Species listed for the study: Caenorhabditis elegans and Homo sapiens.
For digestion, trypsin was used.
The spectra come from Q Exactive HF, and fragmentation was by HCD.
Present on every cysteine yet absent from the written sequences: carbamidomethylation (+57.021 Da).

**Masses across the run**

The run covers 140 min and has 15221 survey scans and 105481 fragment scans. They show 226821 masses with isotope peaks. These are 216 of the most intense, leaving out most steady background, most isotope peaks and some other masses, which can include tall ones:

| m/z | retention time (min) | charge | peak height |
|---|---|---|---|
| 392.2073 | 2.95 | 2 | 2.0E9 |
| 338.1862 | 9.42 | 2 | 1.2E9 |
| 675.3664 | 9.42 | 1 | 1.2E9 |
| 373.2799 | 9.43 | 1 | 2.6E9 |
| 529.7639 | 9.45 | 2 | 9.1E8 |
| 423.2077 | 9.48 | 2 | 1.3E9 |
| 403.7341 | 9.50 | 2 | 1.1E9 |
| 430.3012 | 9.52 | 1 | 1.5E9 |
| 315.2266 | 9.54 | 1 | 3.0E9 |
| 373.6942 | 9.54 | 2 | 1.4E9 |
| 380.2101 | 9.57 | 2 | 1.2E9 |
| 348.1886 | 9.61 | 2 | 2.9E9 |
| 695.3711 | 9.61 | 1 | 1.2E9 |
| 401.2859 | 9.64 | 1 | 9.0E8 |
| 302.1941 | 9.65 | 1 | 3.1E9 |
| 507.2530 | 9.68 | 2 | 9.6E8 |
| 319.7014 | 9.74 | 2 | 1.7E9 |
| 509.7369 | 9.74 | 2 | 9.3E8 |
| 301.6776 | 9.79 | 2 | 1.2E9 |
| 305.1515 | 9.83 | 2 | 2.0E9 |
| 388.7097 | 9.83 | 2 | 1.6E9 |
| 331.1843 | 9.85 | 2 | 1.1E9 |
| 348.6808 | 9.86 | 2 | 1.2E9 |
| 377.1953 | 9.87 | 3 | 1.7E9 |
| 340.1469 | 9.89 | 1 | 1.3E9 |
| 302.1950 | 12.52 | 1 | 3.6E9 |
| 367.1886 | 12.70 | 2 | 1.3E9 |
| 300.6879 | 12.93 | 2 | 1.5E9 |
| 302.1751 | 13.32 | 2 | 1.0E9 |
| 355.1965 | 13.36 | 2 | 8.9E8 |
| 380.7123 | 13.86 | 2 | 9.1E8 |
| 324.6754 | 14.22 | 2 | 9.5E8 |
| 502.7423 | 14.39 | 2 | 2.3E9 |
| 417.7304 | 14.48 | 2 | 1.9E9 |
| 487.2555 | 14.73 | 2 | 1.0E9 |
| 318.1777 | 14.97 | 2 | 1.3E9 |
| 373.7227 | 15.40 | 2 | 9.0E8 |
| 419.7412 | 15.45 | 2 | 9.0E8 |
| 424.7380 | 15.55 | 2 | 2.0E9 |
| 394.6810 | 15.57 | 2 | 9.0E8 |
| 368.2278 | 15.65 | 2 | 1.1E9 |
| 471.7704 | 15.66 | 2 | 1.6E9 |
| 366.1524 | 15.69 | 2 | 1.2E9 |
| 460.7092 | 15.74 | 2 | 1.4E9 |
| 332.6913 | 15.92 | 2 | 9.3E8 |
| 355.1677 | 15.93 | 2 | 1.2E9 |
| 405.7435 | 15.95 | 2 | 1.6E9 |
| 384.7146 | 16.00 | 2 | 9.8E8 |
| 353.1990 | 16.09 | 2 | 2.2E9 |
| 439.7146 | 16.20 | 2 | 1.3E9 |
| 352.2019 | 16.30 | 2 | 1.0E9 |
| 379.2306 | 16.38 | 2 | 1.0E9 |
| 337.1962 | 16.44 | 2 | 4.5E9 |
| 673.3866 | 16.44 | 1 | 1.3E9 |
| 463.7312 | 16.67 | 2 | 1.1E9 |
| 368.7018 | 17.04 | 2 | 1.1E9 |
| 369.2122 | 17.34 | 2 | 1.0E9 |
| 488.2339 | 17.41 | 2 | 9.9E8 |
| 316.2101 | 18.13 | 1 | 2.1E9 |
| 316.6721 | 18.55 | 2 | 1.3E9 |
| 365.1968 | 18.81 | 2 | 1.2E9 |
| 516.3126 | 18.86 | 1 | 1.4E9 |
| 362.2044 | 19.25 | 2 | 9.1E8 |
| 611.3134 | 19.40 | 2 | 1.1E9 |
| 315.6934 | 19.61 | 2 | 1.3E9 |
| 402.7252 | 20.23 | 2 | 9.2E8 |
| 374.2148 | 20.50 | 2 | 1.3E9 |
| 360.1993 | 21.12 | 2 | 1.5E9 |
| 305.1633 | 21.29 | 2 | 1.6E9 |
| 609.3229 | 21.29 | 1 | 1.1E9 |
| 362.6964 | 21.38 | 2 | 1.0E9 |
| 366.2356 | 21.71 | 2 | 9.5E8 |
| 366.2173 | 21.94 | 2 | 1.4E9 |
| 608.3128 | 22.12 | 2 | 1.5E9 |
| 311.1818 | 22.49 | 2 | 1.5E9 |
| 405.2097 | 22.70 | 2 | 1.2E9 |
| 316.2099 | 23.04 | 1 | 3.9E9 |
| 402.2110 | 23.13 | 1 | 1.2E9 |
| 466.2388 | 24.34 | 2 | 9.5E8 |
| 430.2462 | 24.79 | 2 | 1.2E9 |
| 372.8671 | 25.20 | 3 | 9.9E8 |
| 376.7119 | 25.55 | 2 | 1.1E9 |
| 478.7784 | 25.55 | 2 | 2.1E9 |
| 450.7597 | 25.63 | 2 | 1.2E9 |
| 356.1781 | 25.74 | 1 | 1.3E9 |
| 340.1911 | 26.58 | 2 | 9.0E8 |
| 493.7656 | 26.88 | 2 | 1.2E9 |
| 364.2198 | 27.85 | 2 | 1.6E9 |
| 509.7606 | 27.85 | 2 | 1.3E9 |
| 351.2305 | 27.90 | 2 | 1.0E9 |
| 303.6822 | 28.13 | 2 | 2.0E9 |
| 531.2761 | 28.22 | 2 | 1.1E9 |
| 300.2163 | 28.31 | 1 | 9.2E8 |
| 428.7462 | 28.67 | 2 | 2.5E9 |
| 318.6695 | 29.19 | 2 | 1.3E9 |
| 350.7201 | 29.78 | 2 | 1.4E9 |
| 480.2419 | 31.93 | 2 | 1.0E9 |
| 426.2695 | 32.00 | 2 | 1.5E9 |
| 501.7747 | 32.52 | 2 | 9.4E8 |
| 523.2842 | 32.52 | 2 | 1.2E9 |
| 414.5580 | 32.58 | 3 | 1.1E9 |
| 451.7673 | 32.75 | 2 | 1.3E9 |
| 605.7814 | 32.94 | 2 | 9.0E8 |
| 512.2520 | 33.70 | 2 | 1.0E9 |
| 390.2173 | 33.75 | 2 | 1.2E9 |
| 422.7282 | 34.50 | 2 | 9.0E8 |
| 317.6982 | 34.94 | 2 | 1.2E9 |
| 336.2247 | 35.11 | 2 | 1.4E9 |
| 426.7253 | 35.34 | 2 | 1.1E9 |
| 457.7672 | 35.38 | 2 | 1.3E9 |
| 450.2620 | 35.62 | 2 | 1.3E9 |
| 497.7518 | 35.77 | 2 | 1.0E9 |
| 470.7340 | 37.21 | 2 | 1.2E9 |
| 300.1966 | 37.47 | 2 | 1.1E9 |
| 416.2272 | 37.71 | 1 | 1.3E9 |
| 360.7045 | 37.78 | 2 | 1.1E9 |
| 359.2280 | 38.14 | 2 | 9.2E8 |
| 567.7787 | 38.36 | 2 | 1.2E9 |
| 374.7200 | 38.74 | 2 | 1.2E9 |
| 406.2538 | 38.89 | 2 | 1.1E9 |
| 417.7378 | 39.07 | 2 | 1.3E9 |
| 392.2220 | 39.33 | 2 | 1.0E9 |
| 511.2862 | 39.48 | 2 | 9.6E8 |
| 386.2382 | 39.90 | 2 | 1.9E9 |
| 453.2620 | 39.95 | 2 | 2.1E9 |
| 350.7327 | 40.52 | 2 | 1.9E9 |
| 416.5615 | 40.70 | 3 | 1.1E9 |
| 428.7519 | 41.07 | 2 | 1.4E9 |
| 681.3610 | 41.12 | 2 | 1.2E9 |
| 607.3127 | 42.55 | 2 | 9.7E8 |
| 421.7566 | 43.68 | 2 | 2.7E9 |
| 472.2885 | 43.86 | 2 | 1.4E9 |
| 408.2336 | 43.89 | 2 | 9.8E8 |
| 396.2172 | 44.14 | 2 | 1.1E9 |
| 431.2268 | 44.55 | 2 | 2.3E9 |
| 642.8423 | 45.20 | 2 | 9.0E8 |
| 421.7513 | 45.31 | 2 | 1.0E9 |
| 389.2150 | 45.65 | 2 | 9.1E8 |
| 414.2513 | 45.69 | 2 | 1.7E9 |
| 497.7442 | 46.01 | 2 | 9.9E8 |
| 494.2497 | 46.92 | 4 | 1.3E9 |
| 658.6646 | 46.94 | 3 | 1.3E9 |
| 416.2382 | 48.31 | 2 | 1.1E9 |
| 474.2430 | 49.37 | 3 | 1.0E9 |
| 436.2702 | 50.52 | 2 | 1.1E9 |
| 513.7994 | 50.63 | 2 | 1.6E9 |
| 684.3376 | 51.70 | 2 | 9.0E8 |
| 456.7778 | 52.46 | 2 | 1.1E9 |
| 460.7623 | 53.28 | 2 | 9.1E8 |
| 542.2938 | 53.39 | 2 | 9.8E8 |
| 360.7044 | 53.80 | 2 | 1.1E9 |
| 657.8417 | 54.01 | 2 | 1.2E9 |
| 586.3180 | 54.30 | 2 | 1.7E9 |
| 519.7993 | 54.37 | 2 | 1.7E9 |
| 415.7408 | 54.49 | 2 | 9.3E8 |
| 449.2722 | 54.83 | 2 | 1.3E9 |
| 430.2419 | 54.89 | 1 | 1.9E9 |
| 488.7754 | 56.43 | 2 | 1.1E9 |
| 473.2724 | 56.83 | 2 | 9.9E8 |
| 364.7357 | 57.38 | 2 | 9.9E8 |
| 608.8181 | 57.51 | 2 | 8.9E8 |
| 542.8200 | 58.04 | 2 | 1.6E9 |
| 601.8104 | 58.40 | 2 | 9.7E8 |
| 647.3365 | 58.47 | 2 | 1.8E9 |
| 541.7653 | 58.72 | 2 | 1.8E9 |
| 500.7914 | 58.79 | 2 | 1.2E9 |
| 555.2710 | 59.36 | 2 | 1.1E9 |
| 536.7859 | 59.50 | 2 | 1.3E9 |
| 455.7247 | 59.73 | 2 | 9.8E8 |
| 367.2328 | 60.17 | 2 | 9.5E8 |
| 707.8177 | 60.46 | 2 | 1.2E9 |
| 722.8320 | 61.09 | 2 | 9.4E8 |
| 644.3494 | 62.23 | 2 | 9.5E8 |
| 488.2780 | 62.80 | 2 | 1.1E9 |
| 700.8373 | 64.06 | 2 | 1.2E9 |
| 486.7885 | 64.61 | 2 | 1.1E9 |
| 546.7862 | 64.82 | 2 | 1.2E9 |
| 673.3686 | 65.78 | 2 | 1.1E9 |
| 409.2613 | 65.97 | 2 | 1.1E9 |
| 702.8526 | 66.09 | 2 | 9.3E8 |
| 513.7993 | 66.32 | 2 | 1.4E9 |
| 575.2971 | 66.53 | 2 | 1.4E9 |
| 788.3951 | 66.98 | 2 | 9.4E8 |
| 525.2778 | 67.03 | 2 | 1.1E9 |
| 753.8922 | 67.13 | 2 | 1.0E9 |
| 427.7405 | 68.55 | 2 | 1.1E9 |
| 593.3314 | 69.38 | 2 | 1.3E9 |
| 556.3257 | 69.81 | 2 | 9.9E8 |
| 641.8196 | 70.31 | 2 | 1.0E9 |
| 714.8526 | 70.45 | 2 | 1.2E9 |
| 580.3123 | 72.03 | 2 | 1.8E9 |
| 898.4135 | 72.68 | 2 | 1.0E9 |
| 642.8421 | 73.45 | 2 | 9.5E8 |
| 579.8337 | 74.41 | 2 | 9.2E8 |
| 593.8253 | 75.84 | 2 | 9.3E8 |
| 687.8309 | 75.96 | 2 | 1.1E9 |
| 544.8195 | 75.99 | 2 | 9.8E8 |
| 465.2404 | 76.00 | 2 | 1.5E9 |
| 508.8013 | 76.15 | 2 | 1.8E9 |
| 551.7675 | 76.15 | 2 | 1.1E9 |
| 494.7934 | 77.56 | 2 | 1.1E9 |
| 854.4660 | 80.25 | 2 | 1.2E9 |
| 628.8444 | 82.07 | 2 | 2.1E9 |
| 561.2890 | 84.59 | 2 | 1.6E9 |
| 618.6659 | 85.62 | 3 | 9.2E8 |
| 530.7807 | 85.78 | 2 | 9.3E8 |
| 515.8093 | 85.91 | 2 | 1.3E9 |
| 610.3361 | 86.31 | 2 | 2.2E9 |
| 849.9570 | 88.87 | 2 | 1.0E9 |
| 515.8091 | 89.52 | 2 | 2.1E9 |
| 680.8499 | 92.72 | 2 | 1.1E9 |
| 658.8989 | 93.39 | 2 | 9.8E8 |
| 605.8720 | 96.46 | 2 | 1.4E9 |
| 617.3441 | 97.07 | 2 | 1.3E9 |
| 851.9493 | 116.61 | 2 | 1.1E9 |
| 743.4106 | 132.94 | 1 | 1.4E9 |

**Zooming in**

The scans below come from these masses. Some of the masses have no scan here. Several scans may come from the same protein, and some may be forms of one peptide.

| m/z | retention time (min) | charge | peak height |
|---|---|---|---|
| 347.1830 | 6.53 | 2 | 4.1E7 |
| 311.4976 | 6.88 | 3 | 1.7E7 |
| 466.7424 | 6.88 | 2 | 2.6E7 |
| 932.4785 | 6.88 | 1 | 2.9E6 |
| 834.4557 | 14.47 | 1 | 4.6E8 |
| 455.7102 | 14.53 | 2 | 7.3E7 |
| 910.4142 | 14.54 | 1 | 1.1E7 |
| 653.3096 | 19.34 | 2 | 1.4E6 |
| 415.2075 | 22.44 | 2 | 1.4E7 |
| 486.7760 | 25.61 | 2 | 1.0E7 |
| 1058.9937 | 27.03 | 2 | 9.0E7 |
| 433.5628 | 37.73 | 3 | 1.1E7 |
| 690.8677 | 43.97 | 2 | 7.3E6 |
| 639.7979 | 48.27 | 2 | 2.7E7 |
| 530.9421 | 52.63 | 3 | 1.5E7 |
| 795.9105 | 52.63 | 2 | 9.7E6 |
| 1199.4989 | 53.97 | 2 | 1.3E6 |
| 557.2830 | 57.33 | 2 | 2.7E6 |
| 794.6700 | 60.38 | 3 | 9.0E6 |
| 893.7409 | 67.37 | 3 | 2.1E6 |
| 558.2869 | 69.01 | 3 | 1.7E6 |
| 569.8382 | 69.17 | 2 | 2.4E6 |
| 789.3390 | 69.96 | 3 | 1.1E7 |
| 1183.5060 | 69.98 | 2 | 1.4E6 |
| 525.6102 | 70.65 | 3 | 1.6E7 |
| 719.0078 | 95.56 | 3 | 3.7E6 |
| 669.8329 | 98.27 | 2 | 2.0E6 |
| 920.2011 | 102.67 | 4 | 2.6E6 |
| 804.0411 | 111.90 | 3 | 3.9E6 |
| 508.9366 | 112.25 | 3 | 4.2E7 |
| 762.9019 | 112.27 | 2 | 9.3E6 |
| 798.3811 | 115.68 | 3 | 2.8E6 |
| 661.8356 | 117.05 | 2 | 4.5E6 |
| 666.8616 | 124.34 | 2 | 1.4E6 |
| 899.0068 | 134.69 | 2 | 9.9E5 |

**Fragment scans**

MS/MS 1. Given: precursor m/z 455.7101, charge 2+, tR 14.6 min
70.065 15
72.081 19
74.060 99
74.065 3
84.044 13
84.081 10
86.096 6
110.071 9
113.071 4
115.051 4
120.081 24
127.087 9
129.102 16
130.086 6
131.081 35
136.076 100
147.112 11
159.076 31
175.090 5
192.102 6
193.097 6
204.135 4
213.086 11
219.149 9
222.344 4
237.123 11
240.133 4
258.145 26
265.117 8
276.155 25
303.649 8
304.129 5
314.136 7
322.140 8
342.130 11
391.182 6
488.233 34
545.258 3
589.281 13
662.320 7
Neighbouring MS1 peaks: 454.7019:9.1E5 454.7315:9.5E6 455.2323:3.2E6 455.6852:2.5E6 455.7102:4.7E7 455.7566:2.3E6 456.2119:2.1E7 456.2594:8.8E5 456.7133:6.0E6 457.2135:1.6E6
Best candidate: TGYTPDEK
ID confidence: 99%
From: NADH dehydrogenase [ubiquinone] 1 beta subcomplex subunit 6 (NDUFB6, O95139, Homo sapiens)
Interpreted peaks: 147.11 -> y1 +K; 276.16 -> y2 +E; 391.18 -> y3 +D; 488.23 -> y4 +P; 589.28 -> y5 +T; 159.08 -> b2 +TG; 322.14 -> b3 +Y; 129.10 -> y1-H2O; 130.09 -> y1-NH3; 258.15 -> y2-H2O; 304.13 -> b3-H2O; 74.06 -> a1; 131.08 -> a2; 213.09 -> internal-PD; 237.12 -> internal-YT-CO; 265.12 -> internal-YT; 314.14 -> internal-TPD; 342.13 -> internal-PDE; 70.07 -> Imm-P; 84.04 -> Imm-E-H2O; 84.08 -> Imm-K-NH3; 136.08 -> Imm-Y

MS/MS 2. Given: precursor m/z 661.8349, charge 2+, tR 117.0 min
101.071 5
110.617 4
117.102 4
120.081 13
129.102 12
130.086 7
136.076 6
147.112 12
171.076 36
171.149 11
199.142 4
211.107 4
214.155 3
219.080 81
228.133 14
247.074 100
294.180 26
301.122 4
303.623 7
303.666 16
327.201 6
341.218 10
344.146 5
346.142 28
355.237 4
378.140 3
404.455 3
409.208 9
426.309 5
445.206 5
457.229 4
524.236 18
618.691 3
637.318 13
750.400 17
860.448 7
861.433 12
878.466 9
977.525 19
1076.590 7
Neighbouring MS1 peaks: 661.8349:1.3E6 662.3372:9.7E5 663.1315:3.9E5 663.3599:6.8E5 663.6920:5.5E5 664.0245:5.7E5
Best candidate: DMVVQLIDDFK
ID confidence: 99%
From: SRSF protein kinase 2 (SRPK2, P78362, Homo sapiens)
Interpreted peaks: 147.11 -> y1 +K; 294.18 -> y2 +F; 409.21 -> y3 +D; 524.24 -> y4 +D; 637.32 -> y5 +I; 750.40 -> y6 +L; 878.47 -> y7 +Q; 977.53 -> y8 +V; 1076.59 -> y9 +V; 247.07 -> b2 +DM; 346.14 -> b3 +V; 445.21 -> b4 +V; 129.10 -> y1-H2O; 130.09 -> y1-NH3; 860.45 -> y7-H2O; 861.43 -> y7-NH3; 219.08 -> a2; 171.15 -> internal-VV-CO; 199.14 -> internal-VV; 228.13 -> internal-VQ; 327.20 -> internal-VVQ; 341.22 -> internal-VQL; 344.15 -> internal-IDD; 457.23 -> internal-LIDD; 101.07 -> Imm-Q; 120.08 -> Imm-F

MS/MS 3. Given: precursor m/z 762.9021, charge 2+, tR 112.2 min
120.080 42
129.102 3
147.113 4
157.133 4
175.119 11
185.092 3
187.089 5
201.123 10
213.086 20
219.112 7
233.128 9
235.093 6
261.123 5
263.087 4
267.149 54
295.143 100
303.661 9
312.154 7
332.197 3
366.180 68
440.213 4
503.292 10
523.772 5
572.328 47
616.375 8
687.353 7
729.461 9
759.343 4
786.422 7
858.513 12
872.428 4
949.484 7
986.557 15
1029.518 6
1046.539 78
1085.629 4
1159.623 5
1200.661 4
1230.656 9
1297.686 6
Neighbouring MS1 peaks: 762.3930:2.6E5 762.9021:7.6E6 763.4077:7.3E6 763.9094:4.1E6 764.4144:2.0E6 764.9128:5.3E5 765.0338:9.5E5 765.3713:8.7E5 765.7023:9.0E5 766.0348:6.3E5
Best candidate: FFALPYVDHFLR
ID confidence: 99%
From: Large ribosomal subunit protein uL29m (MRPL47, Q9HD33, Homo sapiens)
Interpreted peaks: 175.12 -> y1 +R; 572.33 -> y4 +HFL; 687.35 -> y5 +D; 786.42 -> y6 +V; 949.48 -> y7 +Y; 1046.54 -> y8 +P; 523.77 -> y8^2+; 1159.62 -> y9 +L; 1230.66 -> y10 +A; 295.14 -> b2 +FF; 366.18 -> b3 +A; 1029.52 -> y8-NH3; 267.15 -> a2; 219.11 -> internal-FA; 233.13 -> internal-PY-CO; 261.12 -> internal-PY; 332.20 -> internal-FAL; 759.34 -> internal-PYVDHF; 120.08 -> Imm-F
Another precursor seems to contribute: DLPDVQELITQVR (2+, m/z 763.41): 503.29 -> y4; 616.38 -> y5; 729.46 -> y6; 986.56 -> y8; 1085.63 -> y9; 1200.66 -> y10

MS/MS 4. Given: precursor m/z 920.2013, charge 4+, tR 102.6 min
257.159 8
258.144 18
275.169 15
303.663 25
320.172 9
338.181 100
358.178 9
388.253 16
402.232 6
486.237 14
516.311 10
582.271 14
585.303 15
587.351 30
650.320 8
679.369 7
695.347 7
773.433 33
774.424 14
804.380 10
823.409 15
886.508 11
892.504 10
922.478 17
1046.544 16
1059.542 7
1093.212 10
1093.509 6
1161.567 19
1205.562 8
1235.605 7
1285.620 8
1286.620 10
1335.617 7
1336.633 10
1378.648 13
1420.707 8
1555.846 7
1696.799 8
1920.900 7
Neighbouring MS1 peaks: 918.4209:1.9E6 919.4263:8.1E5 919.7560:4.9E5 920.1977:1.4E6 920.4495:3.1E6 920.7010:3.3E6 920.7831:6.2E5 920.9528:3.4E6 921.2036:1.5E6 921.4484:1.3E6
Best candidate: THVPM(ox)LQVWTADKPHPQEEYLDCLWAQIQK
ID confidence: 99%
From: Nuclear cap-binding protein subunit 1 (NCBP1, Q09161, Homo sapiens)
Interpreted peaks: 275.17 -> y2 +QK; 388.25 -> y3 +I; 516.31 -> y4 +Q; 587.35 -> y5 +A; 773.43 -> y6 +W; 886.51 -> y7 +L; 1046.54 -> y8 +C; 1161.57 -> y9 +D; 1920.90 -> y15; 1285.62 -> y21^2+; 1378.65 -> y22^2+ +W; 338.18 -> b3 +THV; 582.27 -> b5 +PM(ox); 695.35 -> b6 +L; 823.41 -> b7 +Q; 922.48 -> b8 +V; 257.16 -> y2-H2O; 258.14 -> y2-NH3; 1420.71 -> y11-NH3; 320.17 -> b3-H2O; 358.18 -> internal-PM(ox)L; 486.24 -> internal-PM(ox)LQ; 585.30 -> internal-PM(ox)LQV

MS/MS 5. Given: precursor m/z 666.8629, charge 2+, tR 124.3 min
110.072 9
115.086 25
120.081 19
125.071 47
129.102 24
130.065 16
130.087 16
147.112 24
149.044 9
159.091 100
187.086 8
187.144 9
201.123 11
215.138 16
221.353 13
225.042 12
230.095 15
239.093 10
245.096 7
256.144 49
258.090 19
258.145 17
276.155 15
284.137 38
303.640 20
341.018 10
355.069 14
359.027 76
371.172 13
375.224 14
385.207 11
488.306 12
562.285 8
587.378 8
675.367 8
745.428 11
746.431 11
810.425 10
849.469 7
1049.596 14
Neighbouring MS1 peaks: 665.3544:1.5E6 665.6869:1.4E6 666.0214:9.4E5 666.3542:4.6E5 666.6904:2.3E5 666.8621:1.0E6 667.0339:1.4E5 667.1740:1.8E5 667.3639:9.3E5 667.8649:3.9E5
Best candidate: PWSLFDVLVEK
ID confidence: 99%
From: SRSF protein kinase 2 (SRPK2, P78362, Homo sapiens)
Interpreted peaks: 147.11 -> y1 +K; 276.16 -> y2 +E; 375.22 -> y3 +V; 488.31 -> y4 +L; 587.38 -> y5 +V; 849.47 -> y7 +FD; 1049.60 -> y9 +SL; 284.14 -> b2 +PW; 371.17 -> b3 +S; 129.10 -> y1-H2O; 130.09 -> y1-NH3; 258.15 -> y2-H2O; 256.14 -> a2; 201.12 -> internal-SL; 120.08 -> Imm-F; 159.09 -> Imm-W

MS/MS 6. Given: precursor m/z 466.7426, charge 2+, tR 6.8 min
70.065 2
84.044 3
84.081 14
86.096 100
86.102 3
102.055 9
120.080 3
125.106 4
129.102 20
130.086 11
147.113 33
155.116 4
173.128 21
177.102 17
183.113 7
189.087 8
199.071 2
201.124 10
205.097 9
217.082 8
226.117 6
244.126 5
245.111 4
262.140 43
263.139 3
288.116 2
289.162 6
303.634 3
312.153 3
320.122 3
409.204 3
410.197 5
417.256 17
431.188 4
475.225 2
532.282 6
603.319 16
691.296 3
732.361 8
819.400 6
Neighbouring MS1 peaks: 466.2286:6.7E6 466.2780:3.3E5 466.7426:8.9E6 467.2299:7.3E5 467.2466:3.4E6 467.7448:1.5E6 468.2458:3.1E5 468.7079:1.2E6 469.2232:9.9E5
Best candidate: LSEADNRK
ID confidence: 99%
From: Translocon-associated protein subunit gamma (SSR3, Q9UNL2, Homo sapiens)
Interpreted peaks: 147.11 -> y1 +K; 417.26 -> y3 +NR; 532.28 -> y4 +D; 603.32 -> y5 +A; 732.36 -> y6 +E; 819.40 -> y7 +S; 410.20 -> y7^2+; 201.12 -> b2 +LS; 129.10 -> y1-H2O; 130.09 -> y1-NH3; 183.11 -> b2-H2O; 312.15 -> b3-H2O; 173.13 -> a2; 189.09 -> internal-SE-CO; 199.07 -> internal-SE-H2O; 217.08 -> internal-SE; 288.12 -> internal-SEA; 84.04 -> Imm-E-H2O; 84.08 -> Imm-K-NH3; 86.10 -> Imm-L/I; 102.06 -> Imm-E

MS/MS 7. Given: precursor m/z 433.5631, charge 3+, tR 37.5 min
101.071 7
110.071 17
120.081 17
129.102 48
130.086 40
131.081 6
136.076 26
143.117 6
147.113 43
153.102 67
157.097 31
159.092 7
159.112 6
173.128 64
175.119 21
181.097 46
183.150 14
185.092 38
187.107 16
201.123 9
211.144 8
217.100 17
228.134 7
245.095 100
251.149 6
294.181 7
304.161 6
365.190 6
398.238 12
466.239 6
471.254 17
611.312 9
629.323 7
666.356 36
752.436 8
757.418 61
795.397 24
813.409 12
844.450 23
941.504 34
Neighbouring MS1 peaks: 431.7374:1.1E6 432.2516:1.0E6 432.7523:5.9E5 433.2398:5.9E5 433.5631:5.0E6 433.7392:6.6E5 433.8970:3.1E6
Best candidate: LPM(ox)PSPERLDK
ID confidence: 99%
From: Large ribosomal subunit protein uL29m (MRPL47, Q9HD33, Homo sapiens)
Interpreted peaks: 147.11 -> y1 +K; 757.42 -> y6; 844.45 -> y7 +S; 941.50 -> y8 +P; 471.25 -> y8^2+; 211.14 -> b2 +LP; 129.10 -> y1-H2O; 130.09 -> y1-NH3; 294.18 -> b3-CH4SO; 183.15 -> a2; 611.31 -> internal-PERLD

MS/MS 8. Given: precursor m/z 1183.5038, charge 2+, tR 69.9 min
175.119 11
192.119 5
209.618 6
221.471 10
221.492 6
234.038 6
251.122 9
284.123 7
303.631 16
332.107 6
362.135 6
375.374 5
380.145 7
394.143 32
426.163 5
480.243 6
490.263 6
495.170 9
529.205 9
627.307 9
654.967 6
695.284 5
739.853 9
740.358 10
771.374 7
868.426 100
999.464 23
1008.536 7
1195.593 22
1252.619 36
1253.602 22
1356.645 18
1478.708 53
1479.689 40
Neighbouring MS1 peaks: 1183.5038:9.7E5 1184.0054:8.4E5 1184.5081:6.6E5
Best candidate: MFDYTDDPEGPVMPGSHSVER
ID confidence: 90%
From: Nuclear cap-binding protein subunit 1 (NCBP1, Q09161, Homo sapiens)
Interpreted peaks: 175.12 -> y1 +R; 490.26 -> y4 +SVE; 771.37 -> y7 +GSH; 868.43 -> y8 +P; 999.46 -> y9 +M; 1195.59 -> y11 +PV; 1252.62 -> y12 +G; 1478.71 -> y14 +PE; 739.85 -> y14^2+; 394.14 -> b3 +MFD; 251.12 -> a2; 284.12 -> internal-PEG; 332.11 -> internal-TDD; 362.14 -> internal-DYT-H2O; 380.15 -> internal-DYT; 426.16 -> internal-FDY; 480.24 -> internal-PEGPV; 495.17 -> internal-DYTD; 740.36 -> y14^2+ isotope

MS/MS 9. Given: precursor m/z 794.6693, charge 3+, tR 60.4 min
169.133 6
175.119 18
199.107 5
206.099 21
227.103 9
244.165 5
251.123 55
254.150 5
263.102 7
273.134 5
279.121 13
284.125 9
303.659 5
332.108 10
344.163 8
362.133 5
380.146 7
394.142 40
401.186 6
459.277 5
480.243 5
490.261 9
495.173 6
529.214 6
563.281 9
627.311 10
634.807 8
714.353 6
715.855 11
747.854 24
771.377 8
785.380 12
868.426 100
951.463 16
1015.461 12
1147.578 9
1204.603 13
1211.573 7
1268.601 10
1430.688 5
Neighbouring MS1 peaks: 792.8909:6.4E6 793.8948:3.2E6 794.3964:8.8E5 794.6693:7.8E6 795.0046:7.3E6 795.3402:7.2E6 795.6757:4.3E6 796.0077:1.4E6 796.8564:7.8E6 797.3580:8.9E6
Against scan 8, the neutral mass is about 15.99 Da heavier. Recurring here: scan 8's b3, y1, y4, y7 and y8. Shifted by that mass, divided by the ion's charge: scan 8's y9 to 1015.46, y11 to 1211.57, y12 to 1268.60, y14^2+ to 747.85.
Best candidate: MFDYTDDPEGPVM(ox)PGSHSVER
ID confidence: 99%
From: Nuclear cap-binding protein subunit 1 (NCBP1, Q09161, Homo sapiens)
Interpreted peaks: 175.12 -> y1 +R; 490.26 -> y4 +SVE; 714.35 -> y6 +SH; 771.38 -> y7 +G; 868.43 -> y8 +P; 1015.46 -> y9 +M(ox); 1211.57 -> y11 +PV; 1268.60 -> y12 +G; 634.81 -> y12^2+; 747.85 -> y14^2+ +PE; 394.14 -> b3 +MFD; 951.46 -> y9-CH4SO; 1147.58 -> y11-CH4SO; 1204.60 -> y12-CH4SO; 715.86 -> y14-CH4SO^2+; 251.12 -> a2; 199.11 -> internal-PE-CO; 227.10 -> internal-PE; 254.15 -> internal-GPV; 263.10 -> internal-FD; 284.13 -> internal-PEG; 332.11 -> internal-TDD; 344.16 -> internal-PVM(ox); 362.13 -> internal-DYT-H2O; 380.15 -> internal-DYT; 401.19 -> internal-GPVM(ox); 480.24 -> internal-PEGPV; 495.17 -> internal-DYTD

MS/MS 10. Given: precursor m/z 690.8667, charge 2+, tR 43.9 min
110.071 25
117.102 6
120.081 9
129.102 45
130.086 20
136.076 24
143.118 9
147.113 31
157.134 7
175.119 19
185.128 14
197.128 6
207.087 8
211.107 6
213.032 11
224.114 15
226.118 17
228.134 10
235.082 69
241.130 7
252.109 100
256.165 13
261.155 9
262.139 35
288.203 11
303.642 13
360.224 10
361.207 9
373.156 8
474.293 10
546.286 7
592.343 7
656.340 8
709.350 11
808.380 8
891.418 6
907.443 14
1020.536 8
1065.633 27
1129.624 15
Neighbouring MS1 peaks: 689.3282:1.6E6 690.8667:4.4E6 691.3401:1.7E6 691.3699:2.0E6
Best candidate: NHPQM(ox)IAVLVDK
ID confidence: 99%
From: Nuclear cap-binding protein subunit 1 (NCBP1, Q09161, Homo sapiens)
Interpreted peaks: 147.11 -> y1 +K; 262.14 -> y2 +D; 361.21 -> y3 +V; 474.29 -> y4 +L; 1129.62 -> y10; 252.11 -> b2 +NH; 808.38 -> b7; 907.44 -> b8 +V; 1020.54 -> b9 +L; 129.10 -> y1-H2O; 130.09 -> y1-NH3; 1065.63 -> y10-CH4SO; 235.08 -> b2-NH3; 224.11 -> a2; 157.13 -> internal-IA-CO; 185.13 -> internal-IA; 226.12 -> internal-PQ; 373.16 -> internal-PQM(ox); 656.34 -> internal-PQM(ox)IAV; 110.07 -> Imm-H
Another precursor seems to contribute: VQNM(ox)ALYADVGGK (2+, m/z 691.34): 228.13 -> b2; 261.16 -> y3; 360.22 -> y4; 546.29 -> y6; 709.35 -> y7

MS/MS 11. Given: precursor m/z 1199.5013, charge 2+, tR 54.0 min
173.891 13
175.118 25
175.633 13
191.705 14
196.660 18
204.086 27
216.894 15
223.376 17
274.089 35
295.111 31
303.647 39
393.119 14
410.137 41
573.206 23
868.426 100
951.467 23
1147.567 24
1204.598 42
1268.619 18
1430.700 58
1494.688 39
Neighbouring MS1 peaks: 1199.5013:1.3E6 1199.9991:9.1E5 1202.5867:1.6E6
Against scan 9, the neutral mass is about 16.00 Da heavier. The peaks in common include scan 9's y1 and y8. Shifted by that mass: scan 9's b3 to 410.14.
Best candidate: M(ox)FDYTDDPEGPVM(ox)PGSHSVER
ID confidence: 90%
From: Nuclear cap-binding protein subunit 1 (NCBP1, Q09161, Homo sapiens)
Interpreted peaks: 175.12 -> y1 +R; 868.43 -> y8; 1494.69 -> y14; 295.11 -> b2 +M(ox)F; 410.14 -> b3 +D; 573.21 -> b4 +Y; 951.47 -> y9-CH4SO; 1204.60 -> y12-CH4SO; 1430.70 -> y14-CH4SO

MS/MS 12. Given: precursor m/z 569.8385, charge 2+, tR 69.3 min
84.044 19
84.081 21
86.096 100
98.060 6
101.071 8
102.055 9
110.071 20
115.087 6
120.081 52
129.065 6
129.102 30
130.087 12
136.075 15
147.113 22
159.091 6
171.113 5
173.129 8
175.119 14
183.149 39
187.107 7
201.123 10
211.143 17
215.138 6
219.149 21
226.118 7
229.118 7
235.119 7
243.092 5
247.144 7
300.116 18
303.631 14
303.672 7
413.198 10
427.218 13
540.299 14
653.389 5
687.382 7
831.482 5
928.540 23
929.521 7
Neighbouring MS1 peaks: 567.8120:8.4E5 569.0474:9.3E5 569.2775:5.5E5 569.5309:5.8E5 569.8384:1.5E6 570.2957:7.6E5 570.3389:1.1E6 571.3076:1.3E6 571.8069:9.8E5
Best candidate: LPPTVEIIEK
ID confidence: 90%
From: Spindle and centriole-associated protein 1 (SPICE1, Q8N0Z3, Homo sapiens)
Interpreted peaks: 147.11 -> y1 +K; 831.48 -> y7; 928.54 -> y8 +P; 211.14 -> b2 +LP; 129.10 -> y1-H2O; 130.09 -> y1-NH3; 183.15 -> a2; 427.22 -> internal-PTVE; 540.30 -> internal-PTVEI; 653.39 -> internal-PTVEII; 84.04 -> Imm-E-H2O; 84.08 -> Imm-K-NH3; 86.10 -> Imm-L/I; 102.06 -> Imm-E

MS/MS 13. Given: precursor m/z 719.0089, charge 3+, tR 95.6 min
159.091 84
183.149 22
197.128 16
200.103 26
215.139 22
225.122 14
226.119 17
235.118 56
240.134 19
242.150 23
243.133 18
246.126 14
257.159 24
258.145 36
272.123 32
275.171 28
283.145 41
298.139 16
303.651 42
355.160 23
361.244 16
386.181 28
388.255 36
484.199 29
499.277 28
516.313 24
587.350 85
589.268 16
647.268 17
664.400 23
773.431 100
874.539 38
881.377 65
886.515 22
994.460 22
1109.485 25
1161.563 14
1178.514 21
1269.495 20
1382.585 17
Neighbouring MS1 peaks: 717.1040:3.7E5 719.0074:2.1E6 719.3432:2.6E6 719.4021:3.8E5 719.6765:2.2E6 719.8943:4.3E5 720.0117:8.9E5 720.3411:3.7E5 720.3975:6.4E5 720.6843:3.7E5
Relative to scan 4, this peptide measures about 1522.77 Da lighter. The peaks in common include that scan's y2, y3, y4, y5, y6, y7 and y9.
Best candidate: PHPQEEYLDCLWAQIQK
ID confidence: 99%
From: Nuclear cap-binding protein subunit 1 (NCBP1, Q09161, Homo sapiens)
Interpreted peaks: 275.17 -> y2 +QK; 388.26 -> y3 +I; 516.31 -> y4 +Q; 587.35 -> y5 +A; 773.43 -> y6 +W; 886.52 -> y7 +L; 1161.56 -> y9 +DC; 235.12 -> b2 +PH; 589.27 -> b5 +PQE; 881.38 -> b7 +EY; 994.46 -> b8 +L; 1109.49 -> b9 +D; 257.16 -> y2-H2O; 258.15 -> y2-NH3; 200.10 -> internal-AQ; 226.12 -> internal-PQ; 242.15 -> internal-QI; 355.16 -> internal-PQE; 386.18 -> internal-WAQ; 484.20 -> internal-PQEE; 647.27 -> internal-PQEEY; 159.09 -> Imm-W

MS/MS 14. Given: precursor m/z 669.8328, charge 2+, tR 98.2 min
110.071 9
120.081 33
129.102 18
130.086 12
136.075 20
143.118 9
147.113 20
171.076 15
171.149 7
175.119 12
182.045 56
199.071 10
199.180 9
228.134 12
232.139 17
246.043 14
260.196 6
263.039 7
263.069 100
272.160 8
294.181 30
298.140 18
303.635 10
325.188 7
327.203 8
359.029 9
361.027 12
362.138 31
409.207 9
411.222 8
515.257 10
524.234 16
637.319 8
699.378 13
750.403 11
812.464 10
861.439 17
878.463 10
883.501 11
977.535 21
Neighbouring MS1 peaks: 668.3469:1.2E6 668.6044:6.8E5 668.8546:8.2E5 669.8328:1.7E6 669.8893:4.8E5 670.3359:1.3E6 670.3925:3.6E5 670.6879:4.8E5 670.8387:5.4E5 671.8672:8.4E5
Compared with scan 2, the neutral mass is about 16.00 Da heavier. Recurring here: scan 2's y1, y2, y3, y4, y5, y6, y7 and y8. Shifted by that mass: that scan's b2 to 263.07, b3 to 362.14.
Best candidate: DM(ox)VVQLIDDFK
ID confidence: 99%
From: SRSF protein kinase 2 (SRPK2, P78362, Homo sapiens)
Interpreted peaks: 147.11 -> y1 +K; 294.18 -> y2 +F; 409.21 -> y3 +D; 524.23 -> y4 +D; 637.32 -> y5 +I; 750.40 -> y6 +L; 878.46 -> y7 +Q; 977.54 -> y8 +V; 263.07 -> b2 +DM(ox); 362.14 -> b3 +V; 129.10 -> y1-H2O; 130.09 -> y1-NH3; 861.44 -> y7-NH3; 199.07 -> b2-CH4SO; 298.14 -> b3-CH4SO; 228.13 -> internal-VQ; 327.20 -> internal-VVQ; 120.08 -> Imm-F

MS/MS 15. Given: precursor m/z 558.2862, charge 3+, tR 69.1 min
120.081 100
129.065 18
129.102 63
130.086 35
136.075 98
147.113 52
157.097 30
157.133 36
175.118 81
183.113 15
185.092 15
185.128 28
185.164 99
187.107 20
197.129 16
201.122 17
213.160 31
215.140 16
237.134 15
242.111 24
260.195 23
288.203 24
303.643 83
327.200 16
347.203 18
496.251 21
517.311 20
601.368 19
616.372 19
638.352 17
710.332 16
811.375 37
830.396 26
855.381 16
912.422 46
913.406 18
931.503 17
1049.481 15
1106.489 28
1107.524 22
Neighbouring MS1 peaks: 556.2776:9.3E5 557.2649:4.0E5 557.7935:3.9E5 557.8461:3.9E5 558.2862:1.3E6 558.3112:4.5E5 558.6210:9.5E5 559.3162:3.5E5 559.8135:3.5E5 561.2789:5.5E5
Best candidate: VLPSGIGHTTN(deam)CFLR
ID confidence: 95%
From: Mitofusin-2 (MFN2, O95140, Homo sapiens)
Interpreted peaks: 175.12 -> y1 +R; 288.20 -> y2 +L; 710.33 -> y5 +N(deam)CF; 811.38 -> y6 +T; 912.42 -> y7 +T; 1049.48 -> y8 +H; 213.16 -> b2 +VL; 185.16 -> a2; 242.11 -> internal-PSG; 120.08 -> Imm-F

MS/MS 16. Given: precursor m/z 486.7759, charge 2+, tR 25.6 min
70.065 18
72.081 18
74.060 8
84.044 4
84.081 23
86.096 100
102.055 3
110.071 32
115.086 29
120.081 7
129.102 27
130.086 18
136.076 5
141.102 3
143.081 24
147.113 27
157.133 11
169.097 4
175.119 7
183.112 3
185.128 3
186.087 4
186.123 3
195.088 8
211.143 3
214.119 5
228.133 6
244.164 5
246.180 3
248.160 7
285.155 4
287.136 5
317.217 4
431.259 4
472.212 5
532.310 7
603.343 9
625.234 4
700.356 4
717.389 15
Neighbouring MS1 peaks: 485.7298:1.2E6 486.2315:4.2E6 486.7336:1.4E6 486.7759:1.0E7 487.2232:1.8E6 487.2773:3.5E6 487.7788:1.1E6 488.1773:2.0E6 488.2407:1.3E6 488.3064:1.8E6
Best candidate: AALNATNAVK
ID confidence: 99%
From: Spindle and centriole-associated protein 1 (SPICE1, Q8N0Z3, Homo sapiens)
Interpreted peaks: 147.11 -> y1 +K; 246.18 -> y2 +V; 317.22 -> y3 +A; 431.26 -> y4 +N; 532.31 -> y5 +T; 603.34 -> y6 +A; 717.39 -> y7 +N; 143.08 -> b2 +AA; 129.10 -> y1-H2O; 130.09 -> y1-NH3; 700.36 -> y7-NH3; 115.09 -> a2; 157.13 -> internal-AL-CO; 185.13 -> internal-AL; 186.09 -> internal-NA; 228.13 -> internal-LN; 285.16 -> internal-NAV; 287.14 -> internal-NAT; 72.08 -> Imm-V; 74.06 -> Imm-T; 84.08 -> Imm-K-NH3; 86.10 -> Imm-L/I

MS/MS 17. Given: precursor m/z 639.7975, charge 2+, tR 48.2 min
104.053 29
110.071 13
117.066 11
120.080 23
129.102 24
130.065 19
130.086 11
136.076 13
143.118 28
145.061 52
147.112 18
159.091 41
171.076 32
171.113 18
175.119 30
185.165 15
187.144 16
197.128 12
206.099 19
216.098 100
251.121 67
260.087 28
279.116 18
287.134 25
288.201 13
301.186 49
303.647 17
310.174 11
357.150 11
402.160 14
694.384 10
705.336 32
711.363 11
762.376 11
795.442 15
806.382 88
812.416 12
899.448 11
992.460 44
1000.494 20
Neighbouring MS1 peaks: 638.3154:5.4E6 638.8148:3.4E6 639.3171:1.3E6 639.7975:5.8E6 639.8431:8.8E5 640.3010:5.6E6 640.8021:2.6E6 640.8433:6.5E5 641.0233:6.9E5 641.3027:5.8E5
Best candidate: SGAAWTCQQ(deam)LR
ID confidence: 60%
Next best: SGAAWTCQ(deam)QLR (40%)
The site of the modification is ambiguous.
From: Large ribosomal subunit protein uL29m (MRPL47, Q9HD33, Homo sapiens)
Interpreted peaks (first sequence): 175.12 -> y1 +R; 288.20 -> y2 +L; 705.34 -> y5 +CQQ(deam); 806.38 -> y6 +T; 992.46 -> y7 +W; 145.06 -> b2 +SG; 216.10 -> b3 +A; 287.13 -> b4 +A; 117.07 -> a2; 159.09 -> Imm-W

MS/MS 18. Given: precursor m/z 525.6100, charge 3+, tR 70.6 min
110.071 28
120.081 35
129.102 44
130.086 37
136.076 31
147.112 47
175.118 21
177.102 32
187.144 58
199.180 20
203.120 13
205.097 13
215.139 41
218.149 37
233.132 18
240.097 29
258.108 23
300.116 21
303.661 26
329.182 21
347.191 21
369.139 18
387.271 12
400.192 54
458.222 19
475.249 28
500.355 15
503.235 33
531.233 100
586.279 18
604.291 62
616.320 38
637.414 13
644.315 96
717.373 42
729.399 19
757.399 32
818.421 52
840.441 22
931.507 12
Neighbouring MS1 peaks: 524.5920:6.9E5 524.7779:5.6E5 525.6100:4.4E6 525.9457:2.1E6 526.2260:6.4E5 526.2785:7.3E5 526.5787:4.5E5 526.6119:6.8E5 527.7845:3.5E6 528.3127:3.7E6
Best candidate: ERNMLLTLEQEAK
ID confidence: 99%
From: Large ribosomal subunit protein uL29m (MRPL47, Q9HD33, Homo sapiens)
Interpreted peaks: 147.11 -> y1 +K; 218.15 -> y2 +A; 347.19 -> y3 +E; 475.25 -> y4 +Q; 604.29 -> y5 +E; 717.37 -> y6 +L; 818.42 -> y7 +T; 931.51 -> y8 +L; 400.19 -> b3 +ERN; 531.23 -> b4 +M; 644.32 -> b5 +L; 757.40 -> b6 +L; 129.10 -> y1-H2O; 130.09 -> y1-NH3; 329.18 -> y3-H2O; 458.22 -> y4-NH3; 586.28 -> y5-H2O; 840.44 -> b7-H2O; 503.24 -> a4; 616.32 -> a5; 729.40 -> a6; 187.14 -> internal-LT-CO; 215.14 -> internal-LT; 240.10 -> internal-EQ-H2O; 258.11 -> internal-EQ

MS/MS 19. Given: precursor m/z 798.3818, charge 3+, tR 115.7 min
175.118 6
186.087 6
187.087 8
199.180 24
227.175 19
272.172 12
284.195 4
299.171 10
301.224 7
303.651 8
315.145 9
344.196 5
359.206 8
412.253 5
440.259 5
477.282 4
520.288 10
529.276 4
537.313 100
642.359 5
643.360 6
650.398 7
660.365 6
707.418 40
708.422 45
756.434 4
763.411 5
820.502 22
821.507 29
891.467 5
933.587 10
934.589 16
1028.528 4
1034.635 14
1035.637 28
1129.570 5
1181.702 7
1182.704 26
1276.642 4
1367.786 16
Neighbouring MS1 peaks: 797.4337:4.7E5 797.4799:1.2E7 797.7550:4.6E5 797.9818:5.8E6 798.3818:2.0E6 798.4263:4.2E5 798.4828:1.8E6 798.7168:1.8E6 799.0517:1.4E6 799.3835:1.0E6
Best candidate: AGWLDSELNMFTHQYLQPSR
ID confidence: 90%
From: Mitofusin-2 (MFN2, O95140, Homo sapiens)
Interpreted peaks: 175.12 -> y1 +R; 359.21 -> y3 +PS; 763.41 -> y6 +YLQ; 891.47 -> y7 +Q; 1028.53 -> y8 +H; 1129.57 -> y9 +T; 1276.64 -> y10 +F; 315.15 -> b3 +AGW
Another precursor seems to contribute: LLGQFTLIGIPPAPR (2+, m/z 796.98): 227.18 -> b2; 272.17 -> y2; 284.20 -> b3; 412.25 -> b4; 440.26 -> y4; 537.31 -> y5; 650.40 -> y6; 707.42 -> y7; 820.50 -> y8; 933.59 -> y9; 1034.64 -> y10; 1181.70 -> y11

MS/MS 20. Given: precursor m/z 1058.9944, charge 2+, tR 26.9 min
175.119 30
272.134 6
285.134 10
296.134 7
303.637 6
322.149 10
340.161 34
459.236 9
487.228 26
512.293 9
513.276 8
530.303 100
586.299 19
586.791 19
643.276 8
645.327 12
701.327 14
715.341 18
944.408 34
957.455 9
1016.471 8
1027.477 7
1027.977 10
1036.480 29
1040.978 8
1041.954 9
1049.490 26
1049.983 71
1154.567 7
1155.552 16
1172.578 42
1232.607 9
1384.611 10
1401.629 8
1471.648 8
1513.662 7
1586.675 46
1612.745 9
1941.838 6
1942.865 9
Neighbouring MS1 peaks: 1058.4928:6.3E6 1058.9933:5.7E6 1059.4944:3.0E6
Best candidate: no confident match

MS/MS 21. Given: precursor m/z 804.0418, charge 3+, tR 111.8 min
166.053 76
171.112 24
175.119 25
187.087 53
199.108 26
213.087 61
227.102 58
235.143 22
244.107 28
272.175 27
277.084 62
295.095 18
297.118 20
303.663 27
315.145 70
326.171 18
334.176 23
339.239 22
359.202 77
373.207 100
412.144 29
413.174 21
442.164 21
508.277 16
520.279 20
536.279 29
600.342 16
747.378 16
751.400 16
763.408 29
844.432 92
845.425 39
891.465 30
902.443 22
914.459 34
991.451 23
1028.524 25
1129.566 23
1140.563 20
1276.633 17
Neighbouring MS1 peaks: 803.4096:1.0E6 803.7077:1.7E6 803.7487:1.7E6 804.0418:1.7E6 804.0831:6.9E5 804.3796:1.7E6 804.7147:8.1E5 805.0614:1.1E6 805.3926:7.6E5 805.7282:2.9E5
Best candidate: AGWLDSELNM(ox)FTHQYLQPSR with an M+1 precursor
ID confidence: 65%
Next best: AGWLDSELN(deam)M(ox)FTHQYLQPSR (15%)
The extra dalton could be deamidation or an isotope peak.
From: Mitofusin-2 (MFN2, O95140, Homo sapiens), if the peptide is right
Interpreted peaks (first sequence): 175.12 -> y1 +R; 359.20 -> y3 +PS; 600.34 -> y5 +LQ; 763.41 -> y6 +Y; 891.47 -> y7 +Q; 1028.52 -> y8 +H; 1129.57 -> y9 +T; 1276.63 -> y10 +F; 991.45 -> y16^2+; 315.15 -> b3 +AGW

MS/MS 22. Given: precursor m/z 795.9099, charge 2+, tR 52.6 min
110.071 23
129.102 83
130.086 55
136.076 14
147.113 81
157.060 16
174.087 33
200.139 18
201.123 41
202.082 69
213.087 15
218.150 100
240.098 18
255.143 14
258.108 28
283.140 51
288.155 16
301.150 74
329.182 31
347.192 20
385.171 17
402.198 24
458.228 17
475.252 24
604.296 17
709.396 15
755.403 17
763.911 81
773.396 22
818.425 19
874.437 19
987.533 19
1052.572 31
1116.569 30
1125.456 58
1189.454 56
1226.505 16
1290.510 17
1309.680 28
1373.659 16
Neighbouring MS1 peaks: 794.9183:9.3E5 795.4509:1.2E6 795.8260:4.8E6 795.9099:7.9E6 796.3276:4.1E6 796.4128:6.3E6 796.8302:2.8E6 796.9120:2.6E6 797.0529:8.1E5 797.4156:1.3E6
Compared with scan 18, the neutral mass is about 16.00 Da heavier. Recurring here: scan 18's y1, y2, y3, y4, y5 and y7. Moved by the same mass: that scan's b6 to 773.40.
Best candidate: ERNM(ox)LLTLEQEAK
ID confidence: 99%
From: Large ribosomal subunit protein uL29m (MRPL47, Q9HD33, Homo sapiens)
Interpreted peaks: 147.11 -> y1 +K; 218.15 -> y2 +A; 347.19 -> y3 +E; 475.25 -> y4 +Q; 604.30 -> y5 +E; 818.43 -> y7 +TL; 773.40 -> b6; 874.44 -> b7 +T; 987.53 -> b8 +L; 1116.57 -> b9 +E; 1373.66 -> b11 +QE; 129.10 -> y1-H2O; 130.09 -> y1-NH3; 200.14 -> y2-H2O; 201.12 -> y2-NH3; 329.18 -> y3-H2O; 458.23 -> y4-NH3; 709.40 -> b6-CH4SO; 1052.57 -> b9-CH4SO; 1309.68 -> b11-CH4SO; 763.91 -> prec-CH4SO^2+
Another precursor seems to contribute: NSVTPDMM(ox)EEMYK (2+, m/z 795.83): 202.08 -> b2; 301.15 -> b3; 402.20 -> b4; 1189.45 -> y9; 1290.51 -> y10

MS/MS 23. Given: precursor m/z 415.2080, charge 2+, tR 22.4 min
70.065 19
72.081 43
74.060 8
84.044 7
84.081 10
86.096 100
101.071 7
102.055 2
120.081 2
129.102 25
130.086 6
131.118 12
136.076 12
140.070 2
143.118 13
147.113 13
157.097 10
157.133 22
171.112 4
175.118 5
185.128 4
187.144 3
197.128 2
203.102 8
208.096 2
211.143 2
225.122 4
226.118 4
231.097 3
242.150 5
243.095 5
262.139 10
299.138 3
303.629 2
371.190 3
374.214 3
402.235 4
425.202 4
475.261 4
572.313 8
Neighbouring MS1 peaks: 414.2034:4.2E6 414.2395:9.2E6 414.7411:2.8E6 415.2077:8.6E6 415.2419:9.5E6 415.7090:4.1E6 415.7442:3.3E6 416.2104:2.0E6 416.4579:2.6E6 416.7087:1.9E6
Best candidate: unknown

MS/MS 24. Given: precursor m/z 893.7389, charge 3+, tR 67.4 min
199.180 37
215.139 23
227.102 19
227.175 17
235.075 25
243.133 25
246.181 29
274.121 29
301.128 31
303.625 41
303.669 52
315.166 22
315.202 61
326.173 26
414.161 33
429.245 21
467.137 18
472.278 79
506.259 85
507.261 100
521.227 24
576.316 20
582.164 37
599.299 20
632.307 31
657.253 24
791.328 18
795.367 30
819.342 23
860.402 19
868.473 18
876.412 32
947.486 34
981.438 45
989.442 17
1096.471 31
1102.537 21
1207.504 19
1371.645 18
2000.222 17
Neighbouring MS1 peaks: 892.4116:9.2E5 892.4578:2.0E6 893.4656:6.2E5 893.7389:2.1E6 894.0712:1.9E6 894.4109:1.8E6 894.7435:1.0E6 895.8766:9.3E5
Best candidate: IIEENITSAAPSNDQDGEYCPEVK
ID confidence: 90%
From: SRSF protein kinase 2 (SRPK2, P78362, Homo sapiens)
Interpreted peaks: 246.18 -> y2 +VK; 472.28 -> y4 +PE; 632.31 -> y5 +C; 795.37 -> y6 +Y; 981.44 -> y8 +GE; 1096.47 -> y9 +D; 819.34 -> y14^2+; 227.18 -> b2 +II; 599.30 -> b5 +EEN; 1207.50 -> y10-NH3; 199.18 -> a2; 326.17 -> internal-PEV; 414.16 -> internal-PSND

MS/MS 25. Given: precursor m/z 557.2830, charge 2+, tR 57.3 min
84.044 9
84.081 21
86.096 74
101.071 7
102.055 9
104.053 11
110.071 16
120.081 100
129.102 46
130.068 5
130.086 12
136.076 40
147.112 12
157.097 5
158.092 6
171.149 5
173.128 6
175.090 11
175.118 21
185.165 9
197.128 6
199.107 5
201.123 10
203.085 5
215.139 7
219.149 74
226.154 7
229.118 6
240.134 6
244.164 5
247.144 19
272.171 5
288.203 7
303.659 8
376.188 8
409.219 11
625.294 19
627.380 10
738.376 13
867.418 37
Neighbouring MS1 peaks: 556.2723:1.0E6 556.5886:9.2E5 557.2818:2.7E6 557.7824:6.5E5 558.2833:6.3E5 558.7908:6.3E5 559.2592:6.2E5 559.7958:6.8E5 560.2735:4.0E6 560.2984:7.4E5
Best candidate: FVELSEAYR
ID confidence: 99%
From: DnaJ homolog subfamily C member 4 (DNAJC4, Q9NNZ3, Homo sapiens)
Interpreted peaks: 175.12 -> y1 +R; 409.22 -> y3 +AY; 625.29 -> y5 +SE; 738.38 -> y6 +L; 867.42 -> y7 +E; 247.14 -> b2 +FV; 376.19 -> b3 +E; 158.09 -> y1-NH3; 219.15 -> a2; 173.13 -> internal-LS-CO; 201.12 -> internal-LS; 229.12 -> internal-VE; 84.04 -> Imm-E-H2O; 86.10 -> Imm-L/I; 102.06 -> Imm-E; 120.08 -> Imm-F; 136.08 -> Imm-Y

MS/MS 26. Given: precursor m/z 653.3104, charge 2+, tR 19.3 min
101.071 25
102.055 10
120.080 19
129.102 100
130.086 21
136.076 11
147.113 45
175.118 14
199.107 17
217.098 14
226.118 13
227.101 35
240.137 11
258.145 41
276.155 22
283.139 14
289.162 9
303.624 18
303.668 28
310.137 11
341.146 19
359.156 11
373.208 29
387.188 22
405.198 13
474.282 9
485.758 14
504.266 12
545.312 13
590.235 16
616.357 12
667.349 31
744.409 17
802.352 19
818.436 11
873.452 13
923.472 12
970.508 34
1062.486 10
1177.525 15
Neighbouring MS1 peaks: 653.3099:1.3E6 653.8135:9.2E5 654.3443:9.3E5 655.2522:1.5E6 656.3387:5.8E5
Best candidate: KDDESNLVEEK
ID confidence: 99%
From: Kinesin light chain 1 (KLC1, Q07866, Homo sapiens)
Interpreted peaks: 147.11 -> y1 +K; 276.16 -> y2 +E; 405.20 -> y3 +E; 504.27 -> y4 +V; 1062.49 -> y9; 1177.53 -> y10 +D; 359.16 -> b3 +KDD; 802.35 -> b7; 129.10 -> y1-H2O; 130.09 -> y1-NH3; 258.15 -> y2-H2O; 387.19 -> y3-H2O; 226.12 -> b2-H2O; 227.10 -> b2-NH3; 341.15 -> b3-H2O; 102.06 -> Imm-E

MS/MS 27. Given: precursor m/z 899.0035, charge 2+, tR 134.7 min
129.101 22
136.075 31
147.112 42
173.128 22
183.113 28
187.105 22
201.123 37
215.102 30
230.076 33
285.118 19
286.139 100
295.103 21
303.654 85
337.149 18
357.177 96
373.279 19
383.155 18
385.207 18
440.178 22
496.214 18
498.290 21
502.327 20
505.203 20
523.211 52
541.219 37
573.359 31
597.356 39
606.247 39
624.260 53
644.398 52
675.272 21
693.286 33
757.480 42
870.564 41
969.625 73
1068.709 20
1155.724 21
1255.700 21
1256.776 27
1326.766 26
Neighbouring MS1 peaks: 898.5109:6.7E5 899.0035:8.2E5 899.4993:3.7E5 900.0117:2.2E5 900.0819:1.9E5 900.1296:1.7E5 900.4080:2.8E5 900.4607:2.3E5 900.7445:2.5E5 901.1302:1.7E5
Best candidate: EVGD(-h2o)GTTSVVIIAAELLK
ID confidence: 50%
Next best: EVGDGT(-h2o)TSVVIIAAELLK (35%)
The site of the modification is ambiguous.
From: T-complex protein 1 subunit alpha (TCP1, P17987, Homo sapiens)
Interpreted peaks (first sequence): 147.11 -> y1 +K; 373.28 -> y3 +LL; 502.33 -> y4 +E; 573.36 -> y5 +A; 644.40 -> y6 +A; 757.48 -> y7 +I; 870.56 -> y8 +I; 969.63 -> y9 +V; 1068.71 -> y10 +V; 1155.72 -> y11 +S; 1256.78 -> y12 +T; 286.14 -> b3 +EVG; 383.16 -> b4 +D(-h2o); 440.18 -> b5 +G; 541.22 -> b6 +T; 129.10 -> y1-H2O; 523.21 -> b6-H2O; 624.26 -> b7-H2O; 201.12 -> a2; 187.11 -> internal-SV; 385.21 -> internal-IAAE

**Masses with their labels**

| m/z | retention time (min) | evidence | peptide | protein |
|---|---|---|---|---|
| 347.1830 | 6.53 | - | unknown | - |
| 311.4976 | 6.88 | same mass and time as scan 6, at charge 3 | LSEADNRK | SSR3 |
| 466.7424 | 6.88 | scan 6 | LSEADNRK | SSR3 |
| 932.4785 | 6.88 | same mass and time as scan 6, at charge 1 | LSEADNRK | SSR3 |
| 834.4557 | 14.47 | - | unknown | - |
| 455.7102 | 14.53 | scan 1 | TGYTPDEK | NDUFB6 |
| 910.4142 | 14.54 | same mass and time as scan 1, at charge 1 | TGYTPDEK | NDUFB6 |
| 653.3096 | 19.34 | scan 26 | KDDESNLVEEK | KLC1 |
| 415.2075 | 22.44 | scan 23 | unknown | - |
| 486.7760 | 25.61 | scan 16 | AALNATNAVK | SPICE1 |
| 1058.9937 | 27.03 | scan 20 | unknown | - |
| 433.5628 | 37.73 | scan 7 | LPM(ox)PSPERLDK | MRPL47 |
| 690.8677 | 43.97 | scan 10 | NHPQM(ox)IAVLVDK | NCBP1 |
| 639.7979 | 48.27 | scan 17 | SGAAWTCQQ(deam)LR (site uncertain) | MRPL47 |
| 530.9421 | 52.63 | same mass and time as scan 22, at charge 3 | ERNM(ox)LLTLEQEAK | MRPL47 |
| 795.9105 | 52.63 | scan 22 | ERNM(ox)LLTLEQEAK | MRPL47 |
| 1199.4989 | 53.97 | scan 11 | M(ox)FDYTDDPEGPVM(ox)PGSHSVER | NCBP1 |
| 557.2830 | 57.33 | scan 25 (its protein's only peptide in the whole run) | FVELSEAYR | DNAJC4 (rests on one peptide) |
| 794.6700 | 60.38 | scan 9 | MFDYTDDPEGPVM(ox)PGSHSVER | NCBP1 |
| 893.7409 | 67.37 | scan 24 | IIEENITSAAPSNDQDGEYCPEVK | SRPK2 |
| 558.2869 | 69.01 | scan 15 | VLPSGIGHTTN(deam)CFLR | MFN2 |
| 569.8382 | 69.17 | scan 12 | LPPTVEIIEK | SPICE1 |
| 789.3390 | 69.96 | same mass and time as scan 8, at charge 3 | MFDYTDDPEGPVMPGSHSVER | NCBP1 |
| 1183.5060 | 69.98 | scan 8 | MFDYTDDPEGPVMPGSHSVER | NCBP1 |
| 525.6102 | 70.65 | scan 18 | ERNMLLTLEQEAK | MRPL47 |
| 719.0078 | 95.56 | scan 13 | PHPQEEYLDCLWAQIQK | NCBP1 |
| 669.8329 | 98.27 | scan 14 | DM(ox)VVQLIDDFK | SRPK2 |
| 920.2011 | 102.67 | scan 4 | THVPM(ox)LQVWTADKPHPQEEYLDCLWAQIQK | NCBP1 |
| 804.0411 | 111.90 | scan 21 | AGWLDSELNM(ox)FTHQYLQPSR with an M+1 precursor (uncertain) | MFN2, if the peptide is right |
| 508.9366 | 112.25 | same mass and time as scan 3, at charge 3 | FFALPYVDHFLR | MRPL47 |
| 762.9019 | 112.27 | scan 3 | FFALPYVDHFLR | MRPL47 |
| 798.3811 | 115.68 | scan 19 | AGWLDSELNMFTHQYLQPSR | MFN2 |
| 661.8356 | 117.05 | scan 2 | DMVVQLIDDFK | SRPK2 |
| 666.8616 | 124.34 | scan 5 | PWSLFDVLVEK | SRPK2 |
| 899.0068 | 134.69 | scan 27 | EVGD(-h2o)GTTSVVIIAAELLK (site uncertain) | TCP1 |

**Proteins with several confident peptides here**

- Scans 2, 5, 14 and 24: 3 peptides of SRSF protein kinase 2 (SRPK2, P78362, Homo sapiens). These scans cover residues 143-153, 301-324 and 638-648 of its 688 residues.
- Scans 3, 7, 17, 18 and 22: 4 peptides of Large ribosomal subunit protein uL29m (MRPL47, Q9HD33, Homo sapiens). These scans cover residues 81-91, 108-120, 124-134 and 199-210 of its 250 residues.
- Scans 4, 8, 9, 10, 11 and 13: 4 peptides of Nuclear cap-binding protein subunit 1 (NCBP1, Q09161, Homo sapiens). These scans cover residues 209-238, 291-311 and 596-607 of its 790 residues.
- Scans 12 and 16: 2 peptides of Spindle and centriole-associated protein 1 (SPICE1, Q8N0Z3, Homo sapiens). These scans cover residues 251-260 and 566-575 of its 855 residues.
- Scans 15 and 19: 2 peptides of Mitofusin-2 (MFN2, O95140, Homo sapiens). These scans cover residues 121-135 and 738-757 of its 757 residues. Scan 21 may belong here too.